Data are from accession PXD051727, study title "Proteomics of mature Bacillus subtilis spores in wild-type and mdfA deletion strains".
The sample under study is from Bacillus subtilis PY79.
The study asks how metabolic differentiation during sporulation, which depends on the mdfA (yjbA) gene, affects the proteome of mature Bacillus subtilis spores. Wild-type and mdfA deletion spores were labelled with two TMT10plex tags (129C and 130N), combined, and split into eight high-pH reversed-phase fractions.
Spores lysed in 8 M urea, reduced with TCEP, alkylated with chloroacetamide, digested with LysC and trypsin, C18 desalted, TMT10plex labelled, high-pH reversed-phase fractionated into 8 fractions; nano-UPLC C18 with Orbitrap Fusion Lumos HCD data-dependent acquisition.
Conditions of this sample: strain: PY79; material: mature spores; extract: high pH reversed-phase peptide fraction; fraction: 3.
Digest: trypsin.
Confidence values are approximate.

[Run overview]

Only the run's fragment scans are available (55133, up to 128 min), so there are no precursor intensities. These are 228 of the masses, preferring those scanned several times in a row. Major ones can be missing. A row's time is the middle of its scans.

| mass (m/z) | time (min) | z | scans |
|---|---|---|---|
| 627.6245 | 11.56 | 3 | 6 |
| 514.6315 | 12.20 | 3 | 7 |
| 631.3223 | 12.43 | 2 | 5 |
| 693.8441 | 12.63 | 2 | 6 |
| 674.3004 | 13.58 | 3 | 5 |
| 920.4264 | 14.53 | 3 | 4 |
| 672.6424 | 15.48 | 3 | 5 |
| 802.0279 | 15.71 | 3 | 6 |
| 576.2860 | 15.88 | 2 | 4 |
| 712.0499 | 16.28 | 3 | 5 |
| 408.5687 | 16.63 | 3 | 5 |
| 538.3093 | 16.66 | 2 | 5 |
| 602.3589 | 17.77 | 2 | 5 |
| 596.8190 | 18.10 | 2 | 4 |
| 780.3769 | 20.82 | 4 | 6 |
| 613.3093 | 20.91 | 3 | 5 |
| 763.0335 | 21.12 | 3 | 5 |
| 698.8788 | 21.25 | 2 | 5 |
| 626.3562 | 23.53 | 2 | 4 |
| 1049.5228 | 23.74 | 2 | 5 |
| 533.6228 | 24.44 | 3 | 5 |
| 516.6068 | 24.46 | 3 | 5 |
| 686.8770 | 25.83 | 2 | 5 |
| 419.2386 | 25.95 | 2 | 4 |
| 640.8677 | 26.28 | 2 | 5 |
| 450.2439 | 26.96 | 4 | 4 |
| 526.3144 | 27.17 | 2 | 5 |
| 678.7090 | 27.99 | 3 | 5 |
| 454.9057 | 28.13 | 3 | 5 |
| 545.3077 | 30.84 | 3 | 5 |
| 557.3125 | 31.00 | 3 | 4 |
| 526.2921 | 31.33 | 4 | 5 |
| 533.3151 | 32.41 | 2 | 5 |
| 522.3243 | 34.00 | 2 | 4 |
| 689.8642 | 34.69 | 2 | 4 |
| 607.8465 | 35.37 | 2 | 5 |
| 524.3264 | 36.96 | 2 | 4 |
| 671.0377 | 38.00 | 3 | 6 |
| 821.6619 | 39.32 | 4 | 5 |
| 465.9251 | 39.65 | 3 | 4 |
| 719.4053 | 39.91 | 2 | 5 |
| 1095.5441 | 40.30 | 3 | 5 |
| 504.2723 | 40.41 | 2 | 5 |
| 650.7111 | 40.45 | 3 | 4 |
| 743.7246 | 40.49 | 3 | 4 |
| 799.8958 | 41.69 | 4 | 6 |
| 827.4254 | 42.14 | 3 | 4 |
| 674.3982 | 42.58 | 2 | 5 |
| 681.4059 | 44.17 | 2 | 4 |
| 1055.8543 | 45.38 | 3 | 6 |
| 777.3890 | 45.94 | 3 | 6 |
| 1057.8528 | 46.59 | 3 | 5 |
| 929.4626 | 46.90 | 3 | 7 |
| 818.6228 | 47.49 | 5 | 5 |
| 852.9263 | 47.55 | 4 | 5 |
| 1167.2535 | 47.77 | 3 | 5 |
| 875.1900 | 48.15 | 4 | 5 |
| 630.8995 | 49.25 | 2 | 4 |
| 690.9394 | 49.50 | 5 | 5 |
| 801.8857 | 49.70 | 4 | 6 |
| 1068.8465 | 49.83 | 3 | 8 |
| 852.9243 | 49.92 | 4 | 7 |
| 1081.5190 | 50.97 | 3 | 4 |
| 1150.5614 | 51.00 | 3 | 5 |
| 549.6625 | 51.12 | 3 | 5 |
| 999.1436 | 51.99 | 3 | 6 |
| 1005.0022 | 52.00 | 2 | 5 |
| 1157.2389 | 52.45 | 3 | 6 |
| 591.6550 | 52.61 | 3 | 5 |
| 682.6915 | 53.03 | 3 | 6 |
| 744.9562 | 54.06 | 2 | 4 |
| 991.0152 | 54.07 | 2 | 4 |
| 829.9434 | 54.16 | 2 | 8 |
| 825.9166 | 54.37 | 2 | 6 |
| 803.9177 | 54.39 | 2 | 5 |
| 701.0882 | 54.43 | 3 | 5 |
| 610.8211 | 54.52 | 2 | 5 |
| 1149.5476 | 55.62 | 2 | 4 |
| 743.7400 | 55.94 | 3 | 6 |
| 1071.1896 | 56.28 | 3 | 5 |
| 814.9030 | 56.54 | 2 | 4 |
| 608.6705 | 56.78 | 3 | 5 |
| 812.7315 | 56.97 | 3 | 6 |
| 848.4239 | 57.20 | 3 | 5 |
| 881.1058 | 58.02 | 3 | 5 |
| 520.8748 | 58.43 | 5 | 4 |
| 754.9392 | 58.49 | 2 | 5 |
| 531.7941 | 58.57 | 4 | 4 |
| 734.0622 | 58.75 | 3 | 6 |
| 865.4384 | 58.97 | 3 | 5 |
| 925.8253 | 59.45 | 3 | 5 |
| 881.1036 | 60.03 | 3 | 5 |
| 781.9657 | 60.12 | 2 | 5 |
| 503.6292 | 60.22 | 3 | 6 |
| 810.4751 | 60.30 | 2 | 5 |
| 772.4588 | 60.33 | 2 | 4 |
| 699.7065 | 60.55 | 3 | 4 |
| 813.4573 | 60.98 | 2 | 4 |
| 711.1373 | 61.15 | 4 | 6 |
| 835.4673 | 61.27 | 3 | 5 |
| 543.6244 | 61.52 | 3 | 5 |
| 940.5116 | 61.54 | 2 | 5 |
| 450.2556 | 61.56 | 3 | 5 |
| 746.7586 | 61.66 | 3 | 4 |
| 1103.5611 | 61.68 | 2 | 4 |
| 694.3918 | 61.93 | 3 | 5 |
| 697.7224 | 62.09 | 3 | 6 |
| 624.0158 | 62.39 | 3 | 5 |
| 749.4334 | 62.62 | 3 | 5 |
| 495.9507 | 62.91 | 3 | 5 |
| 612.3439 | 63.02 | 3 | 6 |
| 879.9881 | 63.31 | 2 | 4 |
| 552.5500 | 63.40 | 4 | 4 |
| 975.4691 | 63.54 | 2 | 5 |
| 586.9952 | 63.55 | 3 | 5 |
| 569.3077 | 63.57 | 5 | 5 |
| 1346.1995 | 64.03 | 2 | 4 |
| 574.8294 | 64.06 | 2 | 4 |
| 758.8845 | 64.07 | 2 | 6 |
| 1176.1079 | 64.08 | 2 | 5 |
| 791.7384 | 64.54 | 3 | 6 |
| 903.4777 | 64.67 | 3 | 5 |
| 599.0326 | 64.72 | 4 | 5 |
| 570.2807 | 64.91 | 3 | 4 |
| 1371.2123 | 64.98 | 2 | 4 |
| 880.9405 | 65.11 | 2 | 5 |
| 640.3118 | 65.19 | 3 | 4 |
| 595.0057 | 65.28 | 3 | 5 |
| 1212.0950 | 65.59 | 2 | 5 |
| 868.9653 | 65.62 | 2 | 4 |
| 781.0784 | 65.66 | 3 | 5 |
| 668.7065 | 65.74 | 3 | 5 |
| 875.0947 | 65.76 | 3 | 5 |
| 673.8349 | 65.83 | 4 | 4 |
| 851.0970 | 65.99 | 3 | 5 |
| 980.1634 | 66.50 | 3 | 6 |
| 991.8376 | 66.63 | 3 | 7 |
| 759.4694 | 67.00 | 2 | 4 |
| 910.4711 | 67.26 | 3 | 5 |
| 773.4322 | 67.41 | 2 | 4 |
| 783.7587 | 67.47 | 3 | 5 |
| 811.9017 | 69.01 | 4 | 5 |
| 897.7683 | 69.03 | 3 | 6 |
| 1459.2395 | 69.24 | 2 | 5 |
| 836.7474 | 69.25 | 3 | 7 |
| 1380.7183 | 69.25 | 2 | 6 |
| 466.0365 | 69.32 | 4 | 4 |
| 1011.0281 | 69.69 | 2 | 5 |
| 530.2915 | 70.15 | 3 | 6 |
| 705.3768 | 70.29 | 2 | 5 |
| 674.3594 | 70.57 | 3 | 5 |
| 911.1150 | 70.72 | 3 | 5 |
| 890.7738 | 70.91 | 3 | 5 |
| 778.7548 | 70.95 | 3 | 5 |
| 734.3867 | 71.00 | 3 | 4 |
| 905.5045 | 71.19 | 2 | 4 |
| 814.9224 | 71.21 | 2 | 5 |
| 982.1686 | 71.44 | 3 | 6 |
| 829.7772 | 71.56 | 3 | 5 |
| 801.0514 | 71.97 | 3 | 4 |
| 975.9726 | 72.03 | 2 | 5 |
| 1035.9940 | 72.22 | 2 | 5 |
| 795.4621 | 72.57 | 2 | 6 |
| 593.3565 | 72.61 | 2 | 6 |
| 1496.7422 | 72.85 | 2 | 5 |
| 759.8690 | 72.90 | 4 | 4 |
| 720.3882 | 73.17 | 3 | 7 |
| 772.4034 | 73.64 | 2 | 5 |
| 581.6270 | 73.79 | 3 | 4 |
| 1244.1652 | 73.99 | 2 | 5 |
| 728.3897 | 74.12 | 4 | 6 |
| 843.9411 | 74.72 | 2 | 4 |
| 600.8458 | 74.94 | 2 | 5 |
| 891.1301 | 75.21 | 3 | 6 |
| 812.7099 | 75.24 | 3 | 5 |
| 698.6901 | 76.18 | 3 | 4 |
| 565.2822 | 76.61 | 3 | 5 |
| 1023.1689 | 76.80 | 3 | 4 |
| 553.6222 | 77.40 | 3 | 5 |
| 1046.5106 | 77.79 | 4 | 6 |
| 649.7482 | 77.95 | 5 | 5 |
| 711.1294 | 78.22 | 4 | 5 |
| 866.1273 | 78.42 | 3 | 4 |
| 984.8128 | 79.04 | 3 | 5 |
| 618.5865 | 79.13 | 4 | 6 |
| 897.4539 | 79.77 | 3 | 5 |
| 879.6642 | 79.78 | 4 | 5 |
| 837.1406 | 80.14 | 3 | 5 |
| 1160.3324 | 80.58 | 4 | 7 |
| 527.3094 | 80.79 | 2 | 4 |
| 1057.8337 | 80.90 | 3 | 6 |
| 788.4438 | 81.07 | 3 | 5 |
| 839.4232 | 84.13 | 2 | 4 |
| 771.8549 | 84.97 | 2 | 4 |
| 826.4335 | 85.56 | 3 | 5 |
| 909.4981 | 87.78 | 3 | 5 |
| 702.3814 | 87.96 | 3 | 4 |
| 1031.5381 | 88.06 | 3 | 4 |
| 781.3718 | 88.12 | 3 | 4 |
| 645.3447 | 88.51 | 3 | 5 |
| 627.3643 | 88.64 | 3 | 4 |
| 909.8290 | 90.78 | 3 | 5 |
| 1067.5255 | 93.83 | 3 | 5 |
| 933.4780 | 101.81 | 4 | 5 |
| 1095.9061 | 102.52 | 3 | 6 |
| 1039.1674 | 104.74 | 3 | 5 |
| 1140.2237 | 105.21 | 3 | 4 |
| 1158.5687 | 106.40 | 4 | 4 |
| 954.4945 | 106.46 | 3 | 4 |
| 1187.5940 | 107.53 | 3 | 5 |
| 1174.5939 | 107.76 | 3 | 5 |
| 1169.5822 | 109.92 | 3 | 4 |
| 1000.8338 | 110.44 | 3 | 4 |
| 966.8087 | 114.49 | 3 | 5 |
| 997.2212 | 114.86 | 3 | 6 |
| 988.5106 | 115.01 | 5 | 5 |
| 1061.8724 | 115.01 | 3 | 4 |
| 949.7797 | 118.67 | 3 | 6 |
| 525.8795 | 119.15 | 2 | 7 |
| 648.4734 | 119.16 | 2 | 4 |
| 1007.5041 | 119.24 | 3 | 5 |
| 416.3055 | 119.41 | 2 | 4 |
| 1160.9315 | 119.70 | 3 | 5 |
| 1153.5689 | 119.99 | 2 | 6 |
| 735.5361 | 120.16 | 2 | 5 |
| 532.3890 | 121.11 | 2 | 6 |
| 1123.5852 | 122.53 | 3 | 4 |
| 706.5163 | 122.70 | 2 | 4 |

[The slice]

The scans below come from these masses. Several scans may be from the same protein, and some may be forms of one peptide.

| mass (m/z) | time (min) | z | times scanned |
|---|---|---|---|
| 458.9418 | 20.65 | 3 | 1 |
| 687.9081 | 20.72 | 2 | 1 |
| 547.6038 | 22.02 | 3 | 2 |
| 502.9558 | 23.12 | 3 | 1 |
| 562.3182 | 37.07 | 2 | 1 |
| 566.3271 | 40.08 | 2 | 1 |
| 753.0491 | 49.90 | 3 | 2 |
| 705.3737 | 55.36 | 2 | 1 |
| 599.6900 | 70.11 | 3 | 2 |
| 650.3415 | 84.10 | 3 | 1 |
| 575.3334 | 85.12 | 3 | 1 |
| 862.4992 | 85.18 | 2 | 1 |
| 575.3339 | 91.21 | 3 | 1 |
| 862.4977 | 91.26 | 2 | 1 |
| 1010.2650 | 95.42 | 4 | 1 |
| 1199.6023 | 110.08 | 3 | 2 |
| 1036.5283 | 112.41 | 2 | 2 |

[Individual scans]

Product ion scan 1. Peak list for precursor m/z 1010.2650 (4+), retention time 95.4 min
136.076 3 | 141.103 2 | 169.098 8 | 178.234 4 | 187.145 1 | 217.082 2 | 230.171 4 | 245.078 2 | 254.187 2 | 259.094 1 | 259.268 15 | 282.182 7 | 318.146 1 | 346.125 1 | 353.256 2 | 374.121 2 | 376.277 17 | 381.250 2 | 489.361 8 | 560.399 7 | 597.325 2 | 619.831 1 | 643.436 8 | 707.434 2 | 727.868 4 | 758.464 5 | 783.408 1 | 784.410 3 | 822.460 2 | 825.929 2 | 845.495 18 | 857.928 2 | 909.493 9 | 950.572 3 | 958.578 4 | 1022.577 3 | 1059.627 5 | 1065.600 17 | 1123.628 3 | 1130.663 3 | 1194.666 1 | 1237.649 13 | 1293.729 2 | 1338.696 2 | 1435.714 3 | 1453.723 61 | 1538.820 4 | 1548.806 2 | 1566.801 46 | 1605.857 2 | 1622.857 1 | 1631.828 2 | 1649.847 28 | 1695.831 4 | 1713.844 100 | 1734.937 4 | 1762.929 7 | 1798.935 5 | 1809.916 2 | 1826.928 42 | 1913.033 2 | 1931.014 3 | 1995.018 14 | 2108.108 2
Peak identities: immonium Y (136.076) | internal PA-CO (141.103) | internal PA (169.098) | internal DT (217.082) | intact tag (230.171) | internal ED (245.078) | internal EE (259.094) | internal IPA (282.182) | internal TDE (346.125) | internal DEE (374.121) | y1 (376.277) | internal PAIV (381.250) | y2 (489.361) | y3 (560.399) | internal PAIVTD (597.325) | y4-CH4SO (643.436) | y4 (707.434) | y5-CH4SO (758.464) | y5 (822.460) | y6-CH4SO (845.495) | y6 (909.493) | b4 (950.572) | y7-CH4SO (958.578) | y7 (1022.577) | y8-CH4SO (1059.627) | b5 (1065.600) | y8 (1123.628) | y9-CH4SO (1130.663) | y9 (1194.666) | b7 (1237.649) | y10-CH4SO (1293.729) | b8 (1338.696) | b9-H2O (1435.714) | b9 (1453.723) | a10 (1538.820) | b10-H2O (1548.806) | b10 (1566.801) | b11-CH4SO (1649.847) | b11-H2O (1695.831) | b11 (1713.844) | b12-CH4SO (1762.929) | a12 (1798.935) | b12-NH3 (1809.916) | b12 (1826.928) | b14-CH4SO (1931.014) | b14 (1995.018) | b15 (2108.108)
Peptide call: [TMT6plex]-AK[TMT6plex]YEDGDTDLM[Oxidation]IPAIVTDEEYATISDM[Oxidation]AIK[TMT6plex]
Match confidence: 99%
Close rivals: none close

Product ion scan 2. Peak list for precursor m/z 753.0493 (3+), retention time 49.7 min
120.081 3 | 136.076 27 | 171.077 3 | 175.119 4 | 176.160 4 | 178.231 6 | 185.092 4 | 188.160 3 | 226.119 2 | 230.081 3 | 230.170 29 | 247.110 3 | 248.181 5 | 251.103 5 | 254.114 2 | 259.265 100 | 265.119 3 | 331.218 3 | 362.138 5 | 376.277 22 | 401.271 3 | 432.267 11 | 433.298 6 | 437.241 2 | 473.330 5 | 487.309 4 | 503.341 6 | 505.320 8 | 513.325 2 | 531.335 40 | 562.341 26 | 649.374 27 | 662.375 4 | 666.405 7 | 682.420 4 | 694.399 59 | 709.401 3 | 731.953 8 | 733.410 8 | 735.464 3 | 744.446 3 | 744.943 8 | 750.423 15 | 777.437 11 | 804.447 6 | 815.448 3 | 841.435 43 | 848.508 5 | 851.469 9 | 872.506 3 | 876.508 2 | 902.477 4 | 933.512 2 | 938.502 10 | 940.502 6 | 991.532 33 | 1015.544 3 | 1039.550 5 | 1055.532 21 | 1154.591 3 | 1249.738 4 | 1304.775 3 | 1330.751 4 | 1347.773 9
Peak identities: immonium Y (136.076) | intact tag (230.170) | internal M[Oxidation]V (247.110) | internal YT (265.119) | b1 (331.218) | internal M[Oxidation]VD (362.138) | y1 (376.277) | b2 (432.267) | y2-H2O (487.309) | a3 (503.341) | y2 (505.320) | b3-H2O (513.325) | b3 (531.335) | y3 (562.341) | y4 (649.374) | a4 (666.405) | b4 (694.399) | y5 (750.423) | b5-CH4SO (777.437) | b5 (841.435) | y6 (851.469) | b6-CH4SO (876.508) | y7 (938.502) | b6 (940.502) | b7-CH4SO (991.532) | y8 (1039.550) | b7 (1055.532) | b8-CH4SO (1154.591)
Peptide call: [TMT6plex]-TTVYM[Oxidation]VDYTSTTSGEK[TMT6plex]
Match confidence: 99%
Close rivals: none close

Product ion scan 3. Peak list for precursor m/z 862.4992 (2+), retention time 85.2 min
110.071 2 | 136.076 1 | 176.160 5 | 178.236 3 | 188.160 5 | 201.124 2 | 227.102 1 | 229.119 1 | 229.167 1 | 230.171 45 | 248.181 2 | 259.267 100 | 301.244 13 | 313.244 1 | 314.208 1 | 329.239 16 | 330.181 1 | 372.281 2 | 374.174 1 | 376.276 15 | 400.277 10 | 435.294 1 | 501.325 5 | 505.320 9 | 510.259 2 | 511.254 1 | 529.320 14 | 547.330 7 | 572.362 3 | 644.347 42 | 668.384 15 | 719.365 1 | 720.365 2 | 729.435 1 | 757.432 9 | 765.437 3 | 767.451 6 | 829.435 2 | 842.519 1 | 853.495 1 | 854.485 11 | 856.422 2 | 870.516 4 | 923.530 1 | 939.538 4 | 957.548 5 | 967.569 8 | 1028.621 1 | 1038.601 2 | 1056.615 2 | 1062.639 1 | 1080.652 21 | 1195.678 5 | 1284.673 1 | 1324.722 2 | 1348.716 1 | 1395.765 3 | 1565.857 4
Peak identities: immonium Y (136.076) | internal LS (201.124) | internal N[Deamidated]L (229.119) | intact tag (230.171) | a1 (301.244) | internal LLS (314.208) | b1 (329.239) | a2 (372.281) | y1 (376.276) | b2 (400.277) | a3 (501.325) | y2 (505.320) | b3 (529.320) | b4 (644.347) | y3 (668.384) | a5 (729.435) | b5 (757.432) | y4 (767.451) | a6 (842.519) | precursor-H2O²⁺ (853.495) | y5 (854.485) | b6 (870.516) | b7-H2O (939.538) | b7 (957.548) | y6 (967.569) | a8 (1028.621) | b8-H2O (1038.601) | b8 (1056.615) | y7-H2O (1062.639) | y7 (1080.652) | y8 (1195.678) | y9 (1324.722) | b10 (1348.716) | y10 (1395.765)
Peptide call: [TMT6plex]-VAEN[Deamidated]LLSVYEK[TMT6plex]
Match confidence: 99%
Close rivals: none close

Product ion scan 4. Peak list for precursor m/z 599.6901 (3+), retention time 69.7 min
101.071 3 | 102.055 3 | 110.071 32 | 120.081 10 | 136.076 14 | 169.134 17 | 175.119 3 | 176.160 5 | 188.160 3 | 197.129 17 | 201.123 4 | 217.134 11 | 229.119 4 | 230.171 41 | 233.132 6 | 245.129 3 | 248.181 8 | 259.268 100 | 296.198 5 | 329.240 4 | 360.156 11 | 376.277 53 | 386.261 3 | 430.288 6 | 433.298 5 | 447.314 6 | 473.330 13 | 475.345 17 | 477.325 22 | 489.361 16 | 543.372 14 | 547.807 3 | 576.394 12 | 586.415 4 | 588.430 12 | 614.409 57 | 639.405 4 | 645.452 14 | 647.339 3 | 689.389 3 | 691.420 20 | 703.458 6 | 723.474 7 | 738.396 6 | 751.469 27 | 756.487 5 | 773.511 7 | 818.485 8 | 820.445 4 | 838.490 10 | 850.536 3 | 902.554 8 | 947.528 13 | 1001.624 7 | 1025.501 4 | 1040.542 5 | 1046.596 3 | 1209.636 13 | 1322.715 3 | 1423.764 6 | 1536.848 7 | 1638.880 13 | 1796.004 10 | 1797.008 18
Peak identities: immonium E (102.055) | immonium H (110.071) | intact tag (230.171) | b1 (329.240) | y1 (376.277) | b2 (430.288) | y2 (475.345) | b3 (543.372) | b8²⁺ (547.807) | a4 (586.415) | y3 (588.430) | b4 (614.409) | y4 (703.458) | a5 (723.474) | b5 (751.469) | y5 (818.485) | b6 (850.536) | y6 (947.528) | y7 (1046.596) | b9 (1209.636) | b10 (1322.715)
Peptide call: [TMT6plex]-VTIAHVEDDIVK[TMT6plex]
Match confidence: 99%
Close rivals: none close

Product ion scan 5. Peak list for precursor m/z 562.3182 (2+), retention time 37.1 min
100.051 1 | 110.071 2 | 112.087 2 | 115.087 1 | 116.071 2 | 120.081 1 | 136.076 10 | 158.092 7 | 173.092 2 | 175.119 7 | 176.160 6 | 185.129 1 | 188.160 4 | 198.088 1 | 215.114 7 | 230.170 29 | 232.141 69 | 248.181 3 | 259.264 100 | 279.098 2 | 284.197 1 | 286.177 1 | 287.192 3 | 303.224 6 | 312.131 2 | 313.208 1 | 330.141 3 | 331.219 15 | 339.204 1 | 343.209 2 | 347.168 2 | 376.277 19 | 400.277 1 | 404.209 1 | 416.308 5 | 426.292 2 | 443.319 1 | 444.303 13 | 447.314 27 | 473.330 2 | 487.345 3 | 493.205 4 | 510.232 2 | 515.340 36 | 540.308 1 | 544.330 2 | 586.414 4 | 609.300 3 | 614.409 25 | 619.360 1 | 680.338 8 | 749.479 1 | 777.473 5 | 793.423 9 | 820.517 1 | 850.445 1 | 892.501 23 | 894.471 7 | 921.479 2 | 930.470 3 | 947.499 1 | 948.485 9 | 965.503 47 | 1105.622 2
Peak identities: immonium R-NH3 (112.087) | immonium Y (136.076) | y1-NH3 (158.092) | y1 (175.119) | internal IA (185.129) | y2-NH3 (215.114) | intact tag (230.170) | y2 (232.141) | internal YD (279.098) | internal IAV (284.197) | a1 (303.224) | y3-NH3 (330.141) | b1 (331.219) | y3 (347.168) | a2 (416.308) | b2-H2O (426.292) | b2 (444.303) | a3 (487.345) | y4-NH3 (493.205) | y4 (510.232) | b3 (515.340) | a4 (586.414) | y5 (609.300) | b4 (614.409) | y6 (680.338) | a5 (749.479) | b5 (777.473) | y7 (793.423) | b6 (892.501)
Peptide call: [TMT6plex]-TIAVYDGR
Match confidence: 99%
Close rivals: none close

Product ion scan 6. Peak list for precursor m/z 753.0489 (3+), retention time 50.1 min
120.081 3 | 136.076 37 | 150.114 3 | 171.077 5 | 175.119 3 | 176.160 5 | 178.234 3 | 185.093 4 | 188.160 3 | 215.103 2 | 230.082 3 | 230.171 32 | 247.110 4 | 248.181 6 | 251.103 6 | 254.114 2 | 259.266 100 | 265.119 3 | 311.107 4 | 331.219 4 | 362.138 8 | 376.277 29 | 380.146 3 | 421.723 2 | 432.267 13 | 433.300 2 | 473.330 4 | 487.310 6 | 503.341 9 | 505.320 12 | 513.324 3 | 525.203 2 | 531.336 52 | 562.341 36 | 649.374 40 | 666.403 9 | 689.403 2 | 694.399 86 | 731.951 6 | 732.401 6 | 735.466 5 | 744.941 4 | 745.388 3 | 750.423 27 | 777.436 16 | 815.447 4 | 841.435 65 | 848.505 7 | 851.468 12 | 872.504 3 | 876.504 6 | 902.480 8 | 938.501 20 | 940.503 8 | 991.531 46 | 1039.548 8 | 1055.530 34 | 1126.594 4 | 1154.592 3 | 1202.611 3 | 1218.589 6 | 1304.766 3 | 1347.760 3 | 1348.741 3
The same precursor as scan 2 and at about the same time. Shared peaks include scan 2's y1, y2, y3, y4, y5, y6, y7 and y8.
Peak identities: immonium Y (136.076) | internal VD (215.103) | intact tag (230.171) | internal M[Oxidation]V (247.110) | internal YT (265.119) | internal YM[Oxidation] (311.107) | b1 (331.219) | internal M[Oxidation]VD (362.138) | y1 (376.277) | internal DYT (380.146) | b2 (432.267) | y2-H2O (487.310) | a3 (503.341) | y2 (505.320) | b3-H2O (513.324) | internal YM[Oxidation]VD (525.203) | b3 (531.336) | y3 (562.341) | y4 (649.374) | a4 (666.403) | b4 (694.399) | y5 (750.423) | b5-CH4SO (777.436) | b5 (841.435) | y6 (851.468) | b6-CH4SO (876.504) | y7 (938.501) | b6 (940.503) | b7-CH4SO (991.531) | y8 (1039.548) | b7 (1055.530) | b8-CH4SO (1154.592) | y9 (1202.611) | b8 (1218.589)
Peptide call: [TMT6plex]-TTVYM[Oxidation]VDYTSTTSGEK[TMT6plex]
Match confidence: 99%
Close rivals: none close

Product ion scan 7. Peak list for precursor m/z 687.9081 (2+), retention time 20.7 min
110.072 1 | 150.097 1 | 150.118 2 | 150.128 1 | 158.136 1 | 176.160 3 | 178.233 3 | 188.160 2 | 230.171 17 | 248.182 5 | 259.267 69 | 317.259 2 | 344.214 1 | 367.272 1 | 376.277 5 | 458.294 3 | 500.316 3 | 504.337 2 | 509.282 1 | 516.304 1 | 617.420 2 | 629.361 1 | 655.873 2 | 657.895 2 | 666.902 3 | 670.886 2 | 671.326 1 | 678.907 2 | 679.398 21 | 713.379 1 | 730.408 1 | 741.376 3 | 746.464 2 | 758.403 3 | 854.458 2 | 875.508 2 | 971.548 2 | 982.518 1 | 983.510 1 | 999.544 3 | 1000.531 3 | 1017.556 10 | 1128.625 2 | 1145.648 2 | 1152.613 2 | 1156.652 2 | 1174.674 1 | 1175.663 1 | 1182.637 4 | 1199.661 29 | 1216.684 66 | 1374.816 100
Peak identities: intact tag (230.171) | b1 (344.214) | y1 (376.277) | b2 (500.316) | y2 (504.337) | y6²⁺ (516.304) | y3 (617.420) | b3 (629.361) | precursor-H2O²⁺ (678.907) | precursor-NH3²⁺ (679.398) | a4 (730.408) | b4-NH3 (741.376) | y4 (746.464) | b4 (758.403) | b5-NH3 (854.458) | y5 (875.508) | a6 (971.548) | b6-NH3 (982.518) | b6 (999.544) | precursor (1374.816)
Peptide call: [TMT6plex]-NREELQK[TMT6plex]
Match confidence: 90%
Close rivals: none close

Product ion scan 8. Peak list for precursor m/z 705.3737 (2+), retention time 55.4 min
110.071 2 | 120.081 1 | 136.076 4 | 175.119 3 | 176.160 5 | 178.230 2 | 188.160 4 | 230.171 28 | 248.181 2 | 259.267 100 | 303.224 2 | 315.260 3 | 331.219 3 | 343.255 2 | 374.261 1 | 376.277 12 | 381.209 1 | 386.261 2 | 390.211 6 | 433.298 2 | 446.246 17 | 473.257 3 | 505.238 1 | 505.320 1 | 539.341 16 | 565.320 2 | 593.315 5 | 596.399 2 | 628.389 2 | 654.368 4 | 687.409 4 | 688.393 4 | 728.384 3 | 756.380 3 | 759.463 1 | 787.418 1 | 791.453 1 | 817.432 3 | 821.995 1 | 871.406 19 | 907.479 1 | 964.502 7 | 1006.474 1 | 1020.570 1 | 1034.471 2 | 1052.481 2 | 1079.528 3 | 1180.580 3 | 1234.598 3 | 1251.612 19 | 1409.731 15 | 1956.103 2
Peak identities: immonium F (120.081) | immonium Y (136.076) | intact tag (230.171) | a1 (303.224) | b1 (331.219) | y1 (376.277) | b2 (446.246) | y2 (539.341) | a3 (565.320) | b3 (593.315) | y3 (654.368) | a4 (728.384) | b4 (756.380) | y4 (817.432) | b5 (871.406) | y5 (964.502) | a6 (1006.474) | b6 (1034.471) | y6 (1079.528) | precursor (1409.731)
Peptide call: [TMT6plex]-TDFYDYK[TMT6plex]
Match confidence: 99%
Close rivals: none close

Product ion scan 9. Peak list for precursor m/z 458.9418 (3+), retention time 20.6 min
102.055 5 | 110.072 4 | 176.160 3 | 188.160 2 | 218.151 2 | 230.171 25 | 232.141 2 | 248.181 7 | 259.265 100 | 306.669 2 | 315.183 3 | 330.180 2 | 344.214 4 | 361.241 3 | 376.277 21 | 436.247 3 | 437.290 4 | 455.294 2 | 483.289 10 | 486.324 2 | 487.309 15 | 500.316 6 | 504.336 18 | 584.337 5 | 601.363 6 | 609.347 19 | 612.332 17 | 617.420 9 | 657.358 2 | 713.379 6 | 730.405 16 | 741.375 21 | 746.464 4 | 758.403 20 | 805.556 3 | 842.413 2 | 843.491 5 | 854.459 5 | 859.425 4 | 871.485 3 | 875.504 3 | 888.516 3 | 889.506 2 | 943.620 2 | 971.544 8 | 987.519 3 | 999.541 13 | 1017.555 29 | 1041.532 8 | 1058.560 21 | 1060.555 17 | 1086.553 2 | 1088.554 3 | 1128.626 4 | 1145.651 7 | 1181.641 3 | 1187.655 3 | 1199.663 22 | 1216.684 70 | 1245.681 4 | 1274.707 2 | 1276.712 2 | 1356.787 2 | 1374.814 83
Same neutral mass as scan 7, in a different charge state and at about the same time. The peaks in common include scan 7's b2, b4, b6, y1, y2, y3, y4 and y5.
Peak identities: immonium E (102.055) | intact tag (230.171) | b3-NH3²⁺ (306.669) | b3²⁺ (315.183) | b1 (344.214) | y1 (376.277) | b5²⁺ (436.247) | b2-NH3 (483.289) | y2-H2O (486.324) | y2-NH3 (487.309) | b2 (500.316) | y2 (504.336) | a3 (601.363) | b3-NH3 (612.332) | y3 (617.420) | a4 (730.405) | b4-NH3 (741.375) | y4 (746.464) | b4 (758.403) | a5 (843.491) | b5-NH3 (854.459) | b5 (871.485) | y5 (875.504) | a6 (971.544) | b6 (999.541) | precursor (1374.814)
Peptide call: [TMT6plex]-NREELQK[TMT6plex]
Match confidence: 99%
Close rivals: none close

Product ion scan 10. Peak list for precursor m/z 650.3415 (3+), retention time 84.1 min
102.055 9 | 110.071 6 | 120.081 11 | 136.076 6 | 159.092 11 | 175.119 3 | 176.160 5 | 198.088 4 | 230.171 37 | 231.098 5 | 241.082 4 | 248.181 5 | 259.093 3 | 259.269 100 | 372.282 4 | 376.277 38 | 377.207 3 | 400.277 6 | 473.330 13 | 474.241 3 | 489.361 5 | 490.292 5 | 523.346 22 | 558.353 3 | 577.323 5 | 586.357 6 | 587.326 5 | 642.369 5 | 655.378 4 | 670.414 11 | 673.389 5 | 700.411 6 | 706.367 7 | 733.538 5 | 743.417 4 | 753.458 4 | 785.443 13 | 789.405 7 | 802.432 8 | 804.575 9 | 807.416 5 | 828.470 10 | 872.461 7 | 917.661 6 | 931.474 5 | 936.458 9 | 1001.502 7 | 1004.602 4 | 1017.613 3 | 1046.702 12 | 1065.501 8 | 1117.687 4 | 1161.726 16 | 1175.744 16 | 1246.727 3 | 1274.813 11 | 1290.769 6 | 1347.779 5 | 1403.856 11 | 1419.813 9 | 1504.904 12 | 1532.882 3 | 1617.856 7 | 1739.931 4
Peak identities: immonium E (102.055) | immonium F (120.081) | intact tag (230.171) | y1 (376.277) | b1 (377.207) | b2 (490.292) | y2 (523.346) | b3 (577.323) | b4-CH4SO (642.369) | y3 (670.414) | b4 (706.367) | b5-CH4SO (743.417) | y4 (785.443) | b5-H2O (789.405) | b5 (807.416) | b6-CH4SO (872.461) | b6 (936.458) | b7-CH4SO (1001.502) | b7 (1065.501)
Peptide call: [TMT6plex]-M[Oxidation]ISETEEVDFFK[TMT6plex]
Match confidence: 90%
Close rivals: none close

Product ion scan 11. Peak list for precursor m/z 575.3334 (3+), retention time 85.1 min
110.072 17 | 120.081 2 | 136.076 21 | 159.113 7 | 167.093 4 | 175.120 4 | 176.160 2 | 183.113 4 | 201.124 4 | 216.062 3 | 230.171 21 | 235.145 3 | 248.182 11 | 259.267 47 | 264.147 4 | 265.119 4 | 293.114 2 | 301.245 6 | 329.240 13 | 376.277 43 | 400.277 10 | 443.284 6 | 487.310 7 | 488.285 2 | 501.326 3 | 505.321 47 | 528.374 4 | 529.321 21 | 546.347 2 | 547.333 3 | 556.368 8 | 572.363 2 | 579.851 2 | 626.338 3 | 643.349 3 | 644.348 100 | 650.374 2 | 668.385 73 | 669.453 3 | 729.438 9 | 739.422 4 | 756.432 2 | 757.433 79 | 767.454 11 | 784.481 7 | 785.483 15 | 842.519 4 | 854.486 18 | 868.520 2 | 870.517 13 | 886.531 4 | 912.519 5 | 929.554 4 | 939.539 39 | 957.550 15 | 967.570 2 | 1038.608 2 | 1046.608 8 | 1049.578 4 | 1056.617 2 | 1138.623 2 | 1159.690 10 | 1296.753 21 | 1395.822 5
Same neutral mass as scan 3, in a different charge state and at about the same time. Recurring here: that scan's b7, b8, y1, y2, y3, y4, y5 and y6.
Peak identities: immonium Y (136.076) | internal LS-H2O (183.113) | internal LS (201.124) | intact tag (230.171) | internal YE-CO (265.119) | internal YE (293.114) | a1 (301.245) | b1 (329.240) | y1 (376.277) | b2 (400.277) | y2-H2O (487.310) | a3 (501.326) | y2 (505.321) | b3 (529.321) | b4-H2O (626.338) | b4 (644.348) | y3-H2O (650.374) | y3 (668.385) | a5 (729.438) | b5-H2O (739.422) | b5 (757.433) | y4 (767.454) | a6 (842.519) | y5 (854.486) | b6 (870.517) | a7 (929.554) | b7-H2O (939.539) | b7 (957.550) | y6 (967.570) | b8-H2O (1038.608) | b8 (1056.617)
Peptide call: [TMT6plex]-VAEN[Deamidated]LLSVYEK[TMT6plex]
Match confidence: 99%
Close rivals: none close

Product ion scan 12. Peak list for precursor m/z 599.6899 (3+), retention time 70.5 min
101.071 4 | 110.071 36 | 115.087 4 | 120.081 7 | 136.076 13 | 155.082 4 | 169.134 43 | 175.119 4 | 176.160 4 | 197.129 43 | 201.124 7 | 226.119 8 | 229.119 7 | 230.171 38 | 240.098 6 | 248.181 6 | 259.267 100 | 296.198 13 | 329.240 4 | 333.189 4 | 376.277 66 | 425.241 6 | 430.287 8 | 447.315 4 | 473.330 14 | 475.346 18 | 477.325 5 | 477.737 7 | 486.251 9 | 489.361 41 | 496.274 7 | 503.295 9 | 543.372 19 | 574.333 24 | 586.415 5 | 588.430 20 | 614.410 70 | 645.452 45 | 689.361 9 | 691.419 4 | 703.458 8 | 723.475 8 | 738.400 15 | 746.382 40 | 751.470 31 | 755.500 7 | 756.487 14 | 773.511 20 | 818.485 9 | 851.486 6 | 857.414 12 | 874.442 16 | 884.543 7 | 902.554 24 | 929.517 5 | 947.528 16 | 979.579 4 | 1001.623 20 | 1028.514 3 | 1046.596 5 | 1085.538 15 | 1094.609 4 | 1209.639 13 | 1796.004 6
The same precursor as scan 4. Shared peaks include that scan's b9, y1, y2, y3, y4, y5, y6 and y7.
Peak identities: immonium H (110.071) | intact tag (230.171) | b1 (329.240) | y1 (376.277) | b2 (430.287) | y2 (475.346) | b3 (543.372) | a4 (586.415) | y3 (588.430) | b4 (614.410) | y4 (703.458) | a5 (723.475) | b5 (751.470) | y5 (818.485) | y6-H2O (929.517) | y6 (947.528) | b7 (979.579) | y7 (1046.596) | b8 (1094.609) | b9 (1209.639)
Peptide call: [TMT6plex]-VTIAHVEDDIVK[TMT6plex]
Match confidence: 99%
Close rivals: none close

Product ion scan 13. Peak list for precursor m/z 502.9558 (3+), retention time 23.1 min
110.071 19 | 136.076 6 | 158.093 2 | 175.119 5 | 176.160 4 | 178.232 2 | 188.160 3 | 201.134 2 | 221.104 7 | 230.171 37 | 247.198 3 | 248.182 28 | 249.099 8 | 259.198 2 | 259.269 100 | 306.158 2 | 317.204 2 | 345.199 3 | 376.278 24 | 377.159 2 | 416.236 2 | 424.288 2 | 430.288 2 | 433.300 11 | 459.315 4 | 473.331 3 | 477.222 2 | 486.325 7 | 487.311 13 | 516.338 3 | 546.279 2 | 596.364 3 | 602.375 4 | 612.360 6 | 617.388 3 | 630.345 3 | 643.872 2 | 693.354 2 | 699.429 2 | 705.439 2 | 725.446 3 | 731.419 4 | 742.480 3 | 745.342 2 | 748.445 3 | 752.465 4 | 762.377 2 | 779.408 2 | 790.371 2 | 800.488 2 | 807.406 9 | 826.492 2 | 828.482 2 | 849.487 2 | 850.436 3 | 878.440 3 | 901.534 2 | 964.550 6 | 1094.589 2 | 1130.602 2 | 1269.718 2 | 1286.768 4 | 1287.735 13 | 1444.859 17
Peak identities: no assignments
Peptide call: unidentified

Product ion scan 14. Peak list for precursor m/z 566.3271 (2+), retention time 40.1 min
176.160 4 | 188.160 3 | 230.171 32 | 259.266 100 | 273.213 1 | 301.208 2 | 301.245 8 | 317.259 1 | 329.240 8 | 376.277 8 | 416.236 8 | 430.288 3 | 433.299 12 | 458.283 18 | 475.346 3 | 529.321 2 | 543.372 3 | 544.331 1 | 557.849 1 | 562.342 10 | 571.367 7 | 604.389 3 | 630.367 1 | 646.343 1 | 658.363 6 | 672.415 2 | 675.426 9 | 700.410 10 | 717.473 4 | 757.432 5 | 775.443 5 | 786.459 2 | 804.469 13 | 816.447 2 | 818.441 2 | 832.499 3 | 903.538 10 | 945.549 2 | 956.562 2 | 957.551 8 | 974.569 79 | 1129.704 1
Peak identities: no assignments
Peptide call: no peptide assigned

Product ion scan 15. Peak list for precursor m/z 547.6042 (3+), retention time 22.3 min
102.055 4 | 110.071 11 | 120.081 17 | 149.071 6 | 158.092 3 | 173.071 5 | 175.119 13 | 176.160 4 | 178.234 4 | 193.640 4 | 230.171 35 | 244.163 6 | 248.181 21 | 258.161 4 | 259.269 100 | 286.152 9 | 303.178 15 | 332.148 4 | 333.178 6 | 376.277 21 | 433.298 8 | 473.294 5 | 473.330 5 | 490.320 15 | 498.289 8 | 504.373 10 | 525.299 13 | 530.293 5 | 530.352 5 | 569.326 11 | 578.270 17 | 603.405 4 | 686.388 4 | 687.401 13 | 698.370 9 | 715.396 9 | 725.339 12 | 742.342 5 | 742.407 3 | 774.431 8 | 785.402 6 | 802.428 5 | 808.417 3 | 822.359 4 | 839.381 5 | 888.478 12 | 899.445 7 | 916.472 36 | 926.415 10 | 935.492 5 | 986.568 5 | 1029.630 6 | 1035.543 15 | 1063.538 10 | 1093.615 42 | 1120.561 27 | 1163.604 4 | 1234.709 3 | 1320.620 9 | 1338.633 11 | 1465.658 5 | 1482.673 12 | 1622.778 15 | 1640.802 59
Peak identities: immonium E (102.055) | immonium F (120.081) | y1-NH3 (158.092) | y1 (175.119) | b1²⁺ (193.640) | intact tag (230.171) | b2²⁺ (258.161) | y2-NH3 (286.152) | y2 (303.178) | b2-NH3 (498.289) | b3-NH3 (569.326) | y4 (578.270) | a4 (687.401) | b4-NH3 (698.370) | b4 (715.396) | y5 (725.339) | a5 (774.431) | b5-NH3 (785.402) | b5 (802.428) | y6-NH3 (822.359) | y6 (839.381) | a6 (888.478) | b6-NH3 (899.445) | b6 (916.472) | y7 (926.415) | a7 (1035.543) | b7 (1063.538) | b8 (1120.561) | b9-H2O (1320.620) | b9 (1338.633) | precursor (1640.802)
Peptide call: [TMT6plex]-REAESNFGW[Dioxidation]QR
Match confidence: 90%
Close rivals: none close

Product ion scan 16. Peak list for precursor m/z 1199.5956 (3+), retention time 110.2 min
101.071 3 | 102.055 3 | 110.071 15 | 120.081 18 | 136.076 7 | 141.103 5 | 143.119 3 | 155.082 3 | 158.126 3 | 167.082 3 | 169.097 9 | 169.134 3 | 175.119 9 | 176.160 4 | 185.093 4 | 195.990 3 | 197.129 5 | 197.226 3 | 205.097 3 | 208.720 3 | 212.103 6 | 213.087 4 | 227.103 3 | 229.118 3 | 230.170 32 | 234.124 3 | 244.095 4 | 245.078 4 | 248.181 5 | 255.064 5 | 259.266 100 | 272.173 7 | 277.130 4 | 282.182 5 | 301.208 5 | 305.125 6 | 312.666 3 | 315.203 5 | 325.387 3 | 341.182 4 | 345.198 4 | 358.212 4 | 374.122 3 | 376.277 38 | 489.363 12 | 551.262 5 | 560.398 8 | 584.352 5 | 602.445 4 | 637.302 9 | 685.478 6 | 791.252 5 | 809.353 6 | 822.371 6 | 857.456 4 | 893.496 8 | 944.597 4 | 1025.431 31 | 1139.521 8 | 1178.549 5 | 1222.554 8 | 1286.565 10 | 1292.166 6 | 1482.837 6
Peak identities: immonium E (102.055) | immonium Y (136.076) | intact tag (230.170) | internal IPA (282.182) | internal DEE (374.122) | y1 (376.277) | y2 (489.363) | y3 (560.398) | b3 (637.302) | b5 (809.353) | y6 (893.496) | b7 (1025.431)
Peptide call: [TMT6plex]-YEDGDTDLM[Oxidation]IPAIVTDEEYATISDMAIK[TMT6plex] as its M+3 isotope
Match confidence: 85%
Close rivals: anything else (15%)

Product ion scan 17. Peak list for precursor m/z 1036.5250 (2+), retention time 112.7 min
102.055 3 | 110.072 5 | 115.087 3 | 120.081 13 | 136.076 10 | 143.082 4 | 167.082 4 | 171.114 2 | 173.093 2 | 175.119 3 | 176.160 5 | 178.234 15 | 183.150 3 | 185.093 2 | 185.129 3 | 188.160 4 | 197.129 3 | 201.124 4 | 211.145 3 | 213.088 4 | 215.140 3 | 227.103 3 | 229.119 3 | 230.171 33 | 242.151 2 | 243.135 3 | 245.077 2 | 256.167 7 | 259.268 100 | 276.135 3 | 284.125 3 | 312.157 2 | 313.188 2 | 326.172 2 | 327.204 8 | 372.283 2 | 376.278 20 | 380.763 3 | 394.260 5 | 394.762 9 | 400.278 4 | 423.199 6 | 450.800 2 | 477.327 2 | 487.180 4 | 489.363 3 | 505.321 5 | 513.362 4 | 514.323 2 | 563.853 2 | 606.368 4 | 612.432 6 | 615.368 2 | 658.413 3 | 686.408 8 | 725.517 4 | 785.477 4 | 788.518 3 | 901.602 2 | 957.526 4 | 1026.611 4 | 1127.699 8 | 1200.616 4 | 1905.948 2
Peak identities: no assignments
Peptide call: no confident match

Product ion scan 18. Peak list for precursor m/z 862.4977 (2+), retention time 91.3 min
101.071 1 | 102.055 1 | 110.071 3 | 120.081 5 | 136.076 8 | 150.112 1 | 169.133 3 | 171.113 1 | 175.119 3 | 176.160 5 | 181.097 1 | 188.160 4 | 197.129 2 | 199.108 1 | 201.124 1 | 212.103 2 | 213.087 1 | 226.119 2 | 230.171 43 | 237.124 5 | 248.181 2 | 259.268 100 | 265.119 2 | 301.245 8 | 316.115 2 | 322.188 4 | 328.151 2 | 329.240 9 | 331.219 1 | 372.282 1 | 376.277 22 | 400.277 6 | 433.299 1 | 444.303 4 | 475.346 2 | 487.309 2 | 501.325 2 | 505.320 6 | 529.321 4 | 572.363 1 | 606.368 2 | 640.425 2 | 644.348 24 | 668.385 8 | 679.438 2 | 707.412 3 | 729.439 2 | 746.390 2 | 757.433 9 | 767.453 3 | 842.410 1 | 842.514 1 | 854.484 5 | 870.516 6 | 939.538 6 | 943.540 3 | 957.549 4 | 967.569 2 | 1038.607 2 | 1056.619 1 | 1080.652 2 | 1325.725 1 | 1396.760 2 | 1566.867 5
The same neutral mass as scan 11, in a different charge state, but 6 min later. Shared peaks include that scan's b7, b8, y1, y2, y3, y4, y5 and y6.
Peak identities: immonium E (102.055) | immonium Y (136.076) | intact tag (230.171) | a1 (301.245) | internal AEN[Deamidated] (316.115) | b1 (329.240) | a2 (372.282) | y1 (376.277) | b2 (400.277) | y2-H2O (487.309) | a3 (501.325) | y2 (505.320) | b3 (529.321) | b4 (644.348) | y3 (668.385) | a5 (729.439) | b5 (757.433) | y4 (767.453) | y5 (854.484) | b6 (870.516) | b7-H2O (939.538) | b7 (957.549) | y6 (967.569) | b8-H2O (1038.607) | b8 (1056.619) | y7 (1080.652)
Peptide call: [TMT6plex]-VAEN[Deamidated]LLSVYEK[TMT6plex]
Match confidence: 99%
Close rivals: none close

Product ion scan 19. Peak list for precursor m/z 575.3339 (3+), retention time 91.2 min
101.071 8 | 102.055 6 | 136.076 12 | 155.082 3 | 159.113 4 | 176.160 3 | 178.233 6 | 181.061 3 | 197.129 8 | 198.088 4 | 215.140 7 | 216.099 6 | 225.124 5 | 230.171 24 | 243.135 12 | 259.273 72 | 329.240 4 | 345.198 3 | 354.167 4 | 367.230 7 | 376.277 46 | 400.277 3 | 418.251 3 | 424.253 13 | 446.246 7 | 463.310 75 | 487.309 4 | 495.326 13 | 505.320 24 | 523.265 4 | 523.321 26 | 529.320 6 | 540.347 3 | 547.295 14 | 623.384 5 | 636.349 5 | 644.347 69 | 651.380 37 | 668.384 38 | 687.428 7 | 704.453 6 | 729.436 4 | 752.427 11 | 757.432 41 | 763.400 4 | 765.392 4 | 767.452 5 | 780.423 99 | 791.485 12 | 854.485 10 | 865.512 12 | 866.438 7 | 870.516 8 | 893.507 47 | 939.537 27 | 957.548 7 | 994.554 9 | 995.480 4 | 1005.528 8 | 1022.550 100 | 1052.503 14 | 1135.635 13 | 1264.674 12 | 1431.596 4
Same neutral mass as scan 18, in a different charge state and at about the same time. Recurring here: scan 18's b5, b6, b7, y1, y2, y3, y4 and y5.
Peak identities: immonium E (102.055) | immonium Y (136.076) | intact tag (230.171) | b1 (329.240) | y1 (376.277) | b2 (400.277) | y2-H2O (487.309) | y2 (505.320) | b3 (529.320) | b4 (644.347) | y3 (668.384) | a5 (729.436) | b5 (757.432) | y4 (767.452) | y5 (854.485) | b6 (870.516) | b7-H2O (939.537) | b7 (957.548)
Peptide call: [TMT6plex]-VAEN[Deamidated]LLSVYEK[TMT6plex]
Match confidence: 99%
Close rivals: none close

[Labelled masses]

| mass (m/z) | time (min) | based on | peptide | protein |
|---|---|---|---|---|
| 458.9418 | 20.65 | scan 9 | [TMT6plex]-NREELQK[TMT6plex] | ddl |
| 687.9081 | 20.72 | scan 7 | [TMT6plex]-NREELQK[TMT6plex] | ddl |
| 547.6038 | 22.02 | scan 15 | [TMT6plex]-REAESNFGW[Dioxidation]QR | cotSA |
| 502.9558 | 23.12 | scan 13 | no label | - |
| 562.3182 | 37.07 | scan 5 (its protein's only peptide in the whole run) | [TMT6plex]-TIAVYDGR | rpsS (rests on one peptide) |
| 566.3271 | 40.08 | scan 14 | no label | - |
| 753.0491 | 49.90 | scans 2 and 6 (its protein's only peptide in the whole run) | [TMT6plex]-TTVYM[Oxidation]VDYTSTTSGEK[TMT6plex] | ydhK (rests on one peptide) |
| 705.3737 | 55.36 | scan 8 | [TMT6plex]-TDFYDYK[TMT6plex] | ddl |
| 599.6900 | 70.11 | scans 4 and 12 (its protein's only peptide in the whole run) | [TMT6plex]-VTIAHVEDDIVK[TMT6plex] | fra (rests on one peptide) |
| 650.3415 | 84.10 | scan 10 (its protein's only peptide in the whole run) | [TMT6plex]-M[Oxidation]ISETEEVDFFK[TMT6plex] | ymcA (rests on one peptide) |
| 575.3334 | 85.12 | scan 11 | [TMT6plex]-VAEN[Deamidated]LLSVYEK[TMT6plex] | cotSA |
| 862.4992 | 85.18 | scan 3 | [TMT6plex]-VAEN[Deamidated]LLSVYEK[TMT6plex] | cotSA |
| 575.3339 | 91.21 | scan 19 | [TMT6plex]-VAEN[Deamidated]LLSVYEK[TMT6plex] | cotSA |
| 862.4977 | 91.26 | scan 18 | [TMT6plex]-VAEN[Deamidated]LLSVYEK[TMT6plex] | cotSA |
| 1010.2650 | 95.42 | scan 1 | [TMT6plex]-AK[TMT6plex]YEDGDTDLM[Oxidation]IPAIVTDEEYATISDM[Oxidation]AIK[TMT6plex] | ddl |
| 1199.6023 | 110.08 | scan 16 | [TMT6plex]-YEDGDTDLM[Oxidation]IPAIVTDEEYATISDMAIK[TMT6plex] as its M+3 isotope | ddl |
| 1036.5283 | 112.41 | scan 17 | no label | - |

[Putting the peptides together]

- Scans 1, 7, 8, 9 and 16: 4 peptides of D-alanine--D-alanine ligase (ddl, P96612). These scans cover residues 191-197 and 242-278 of its 354 residues.
- Scans 3, 11, 15, 18 and 19: 2 peptides of Spore coat protein SA (cotSA, P46915). These scans cover residues 354-375 of its 377 residues.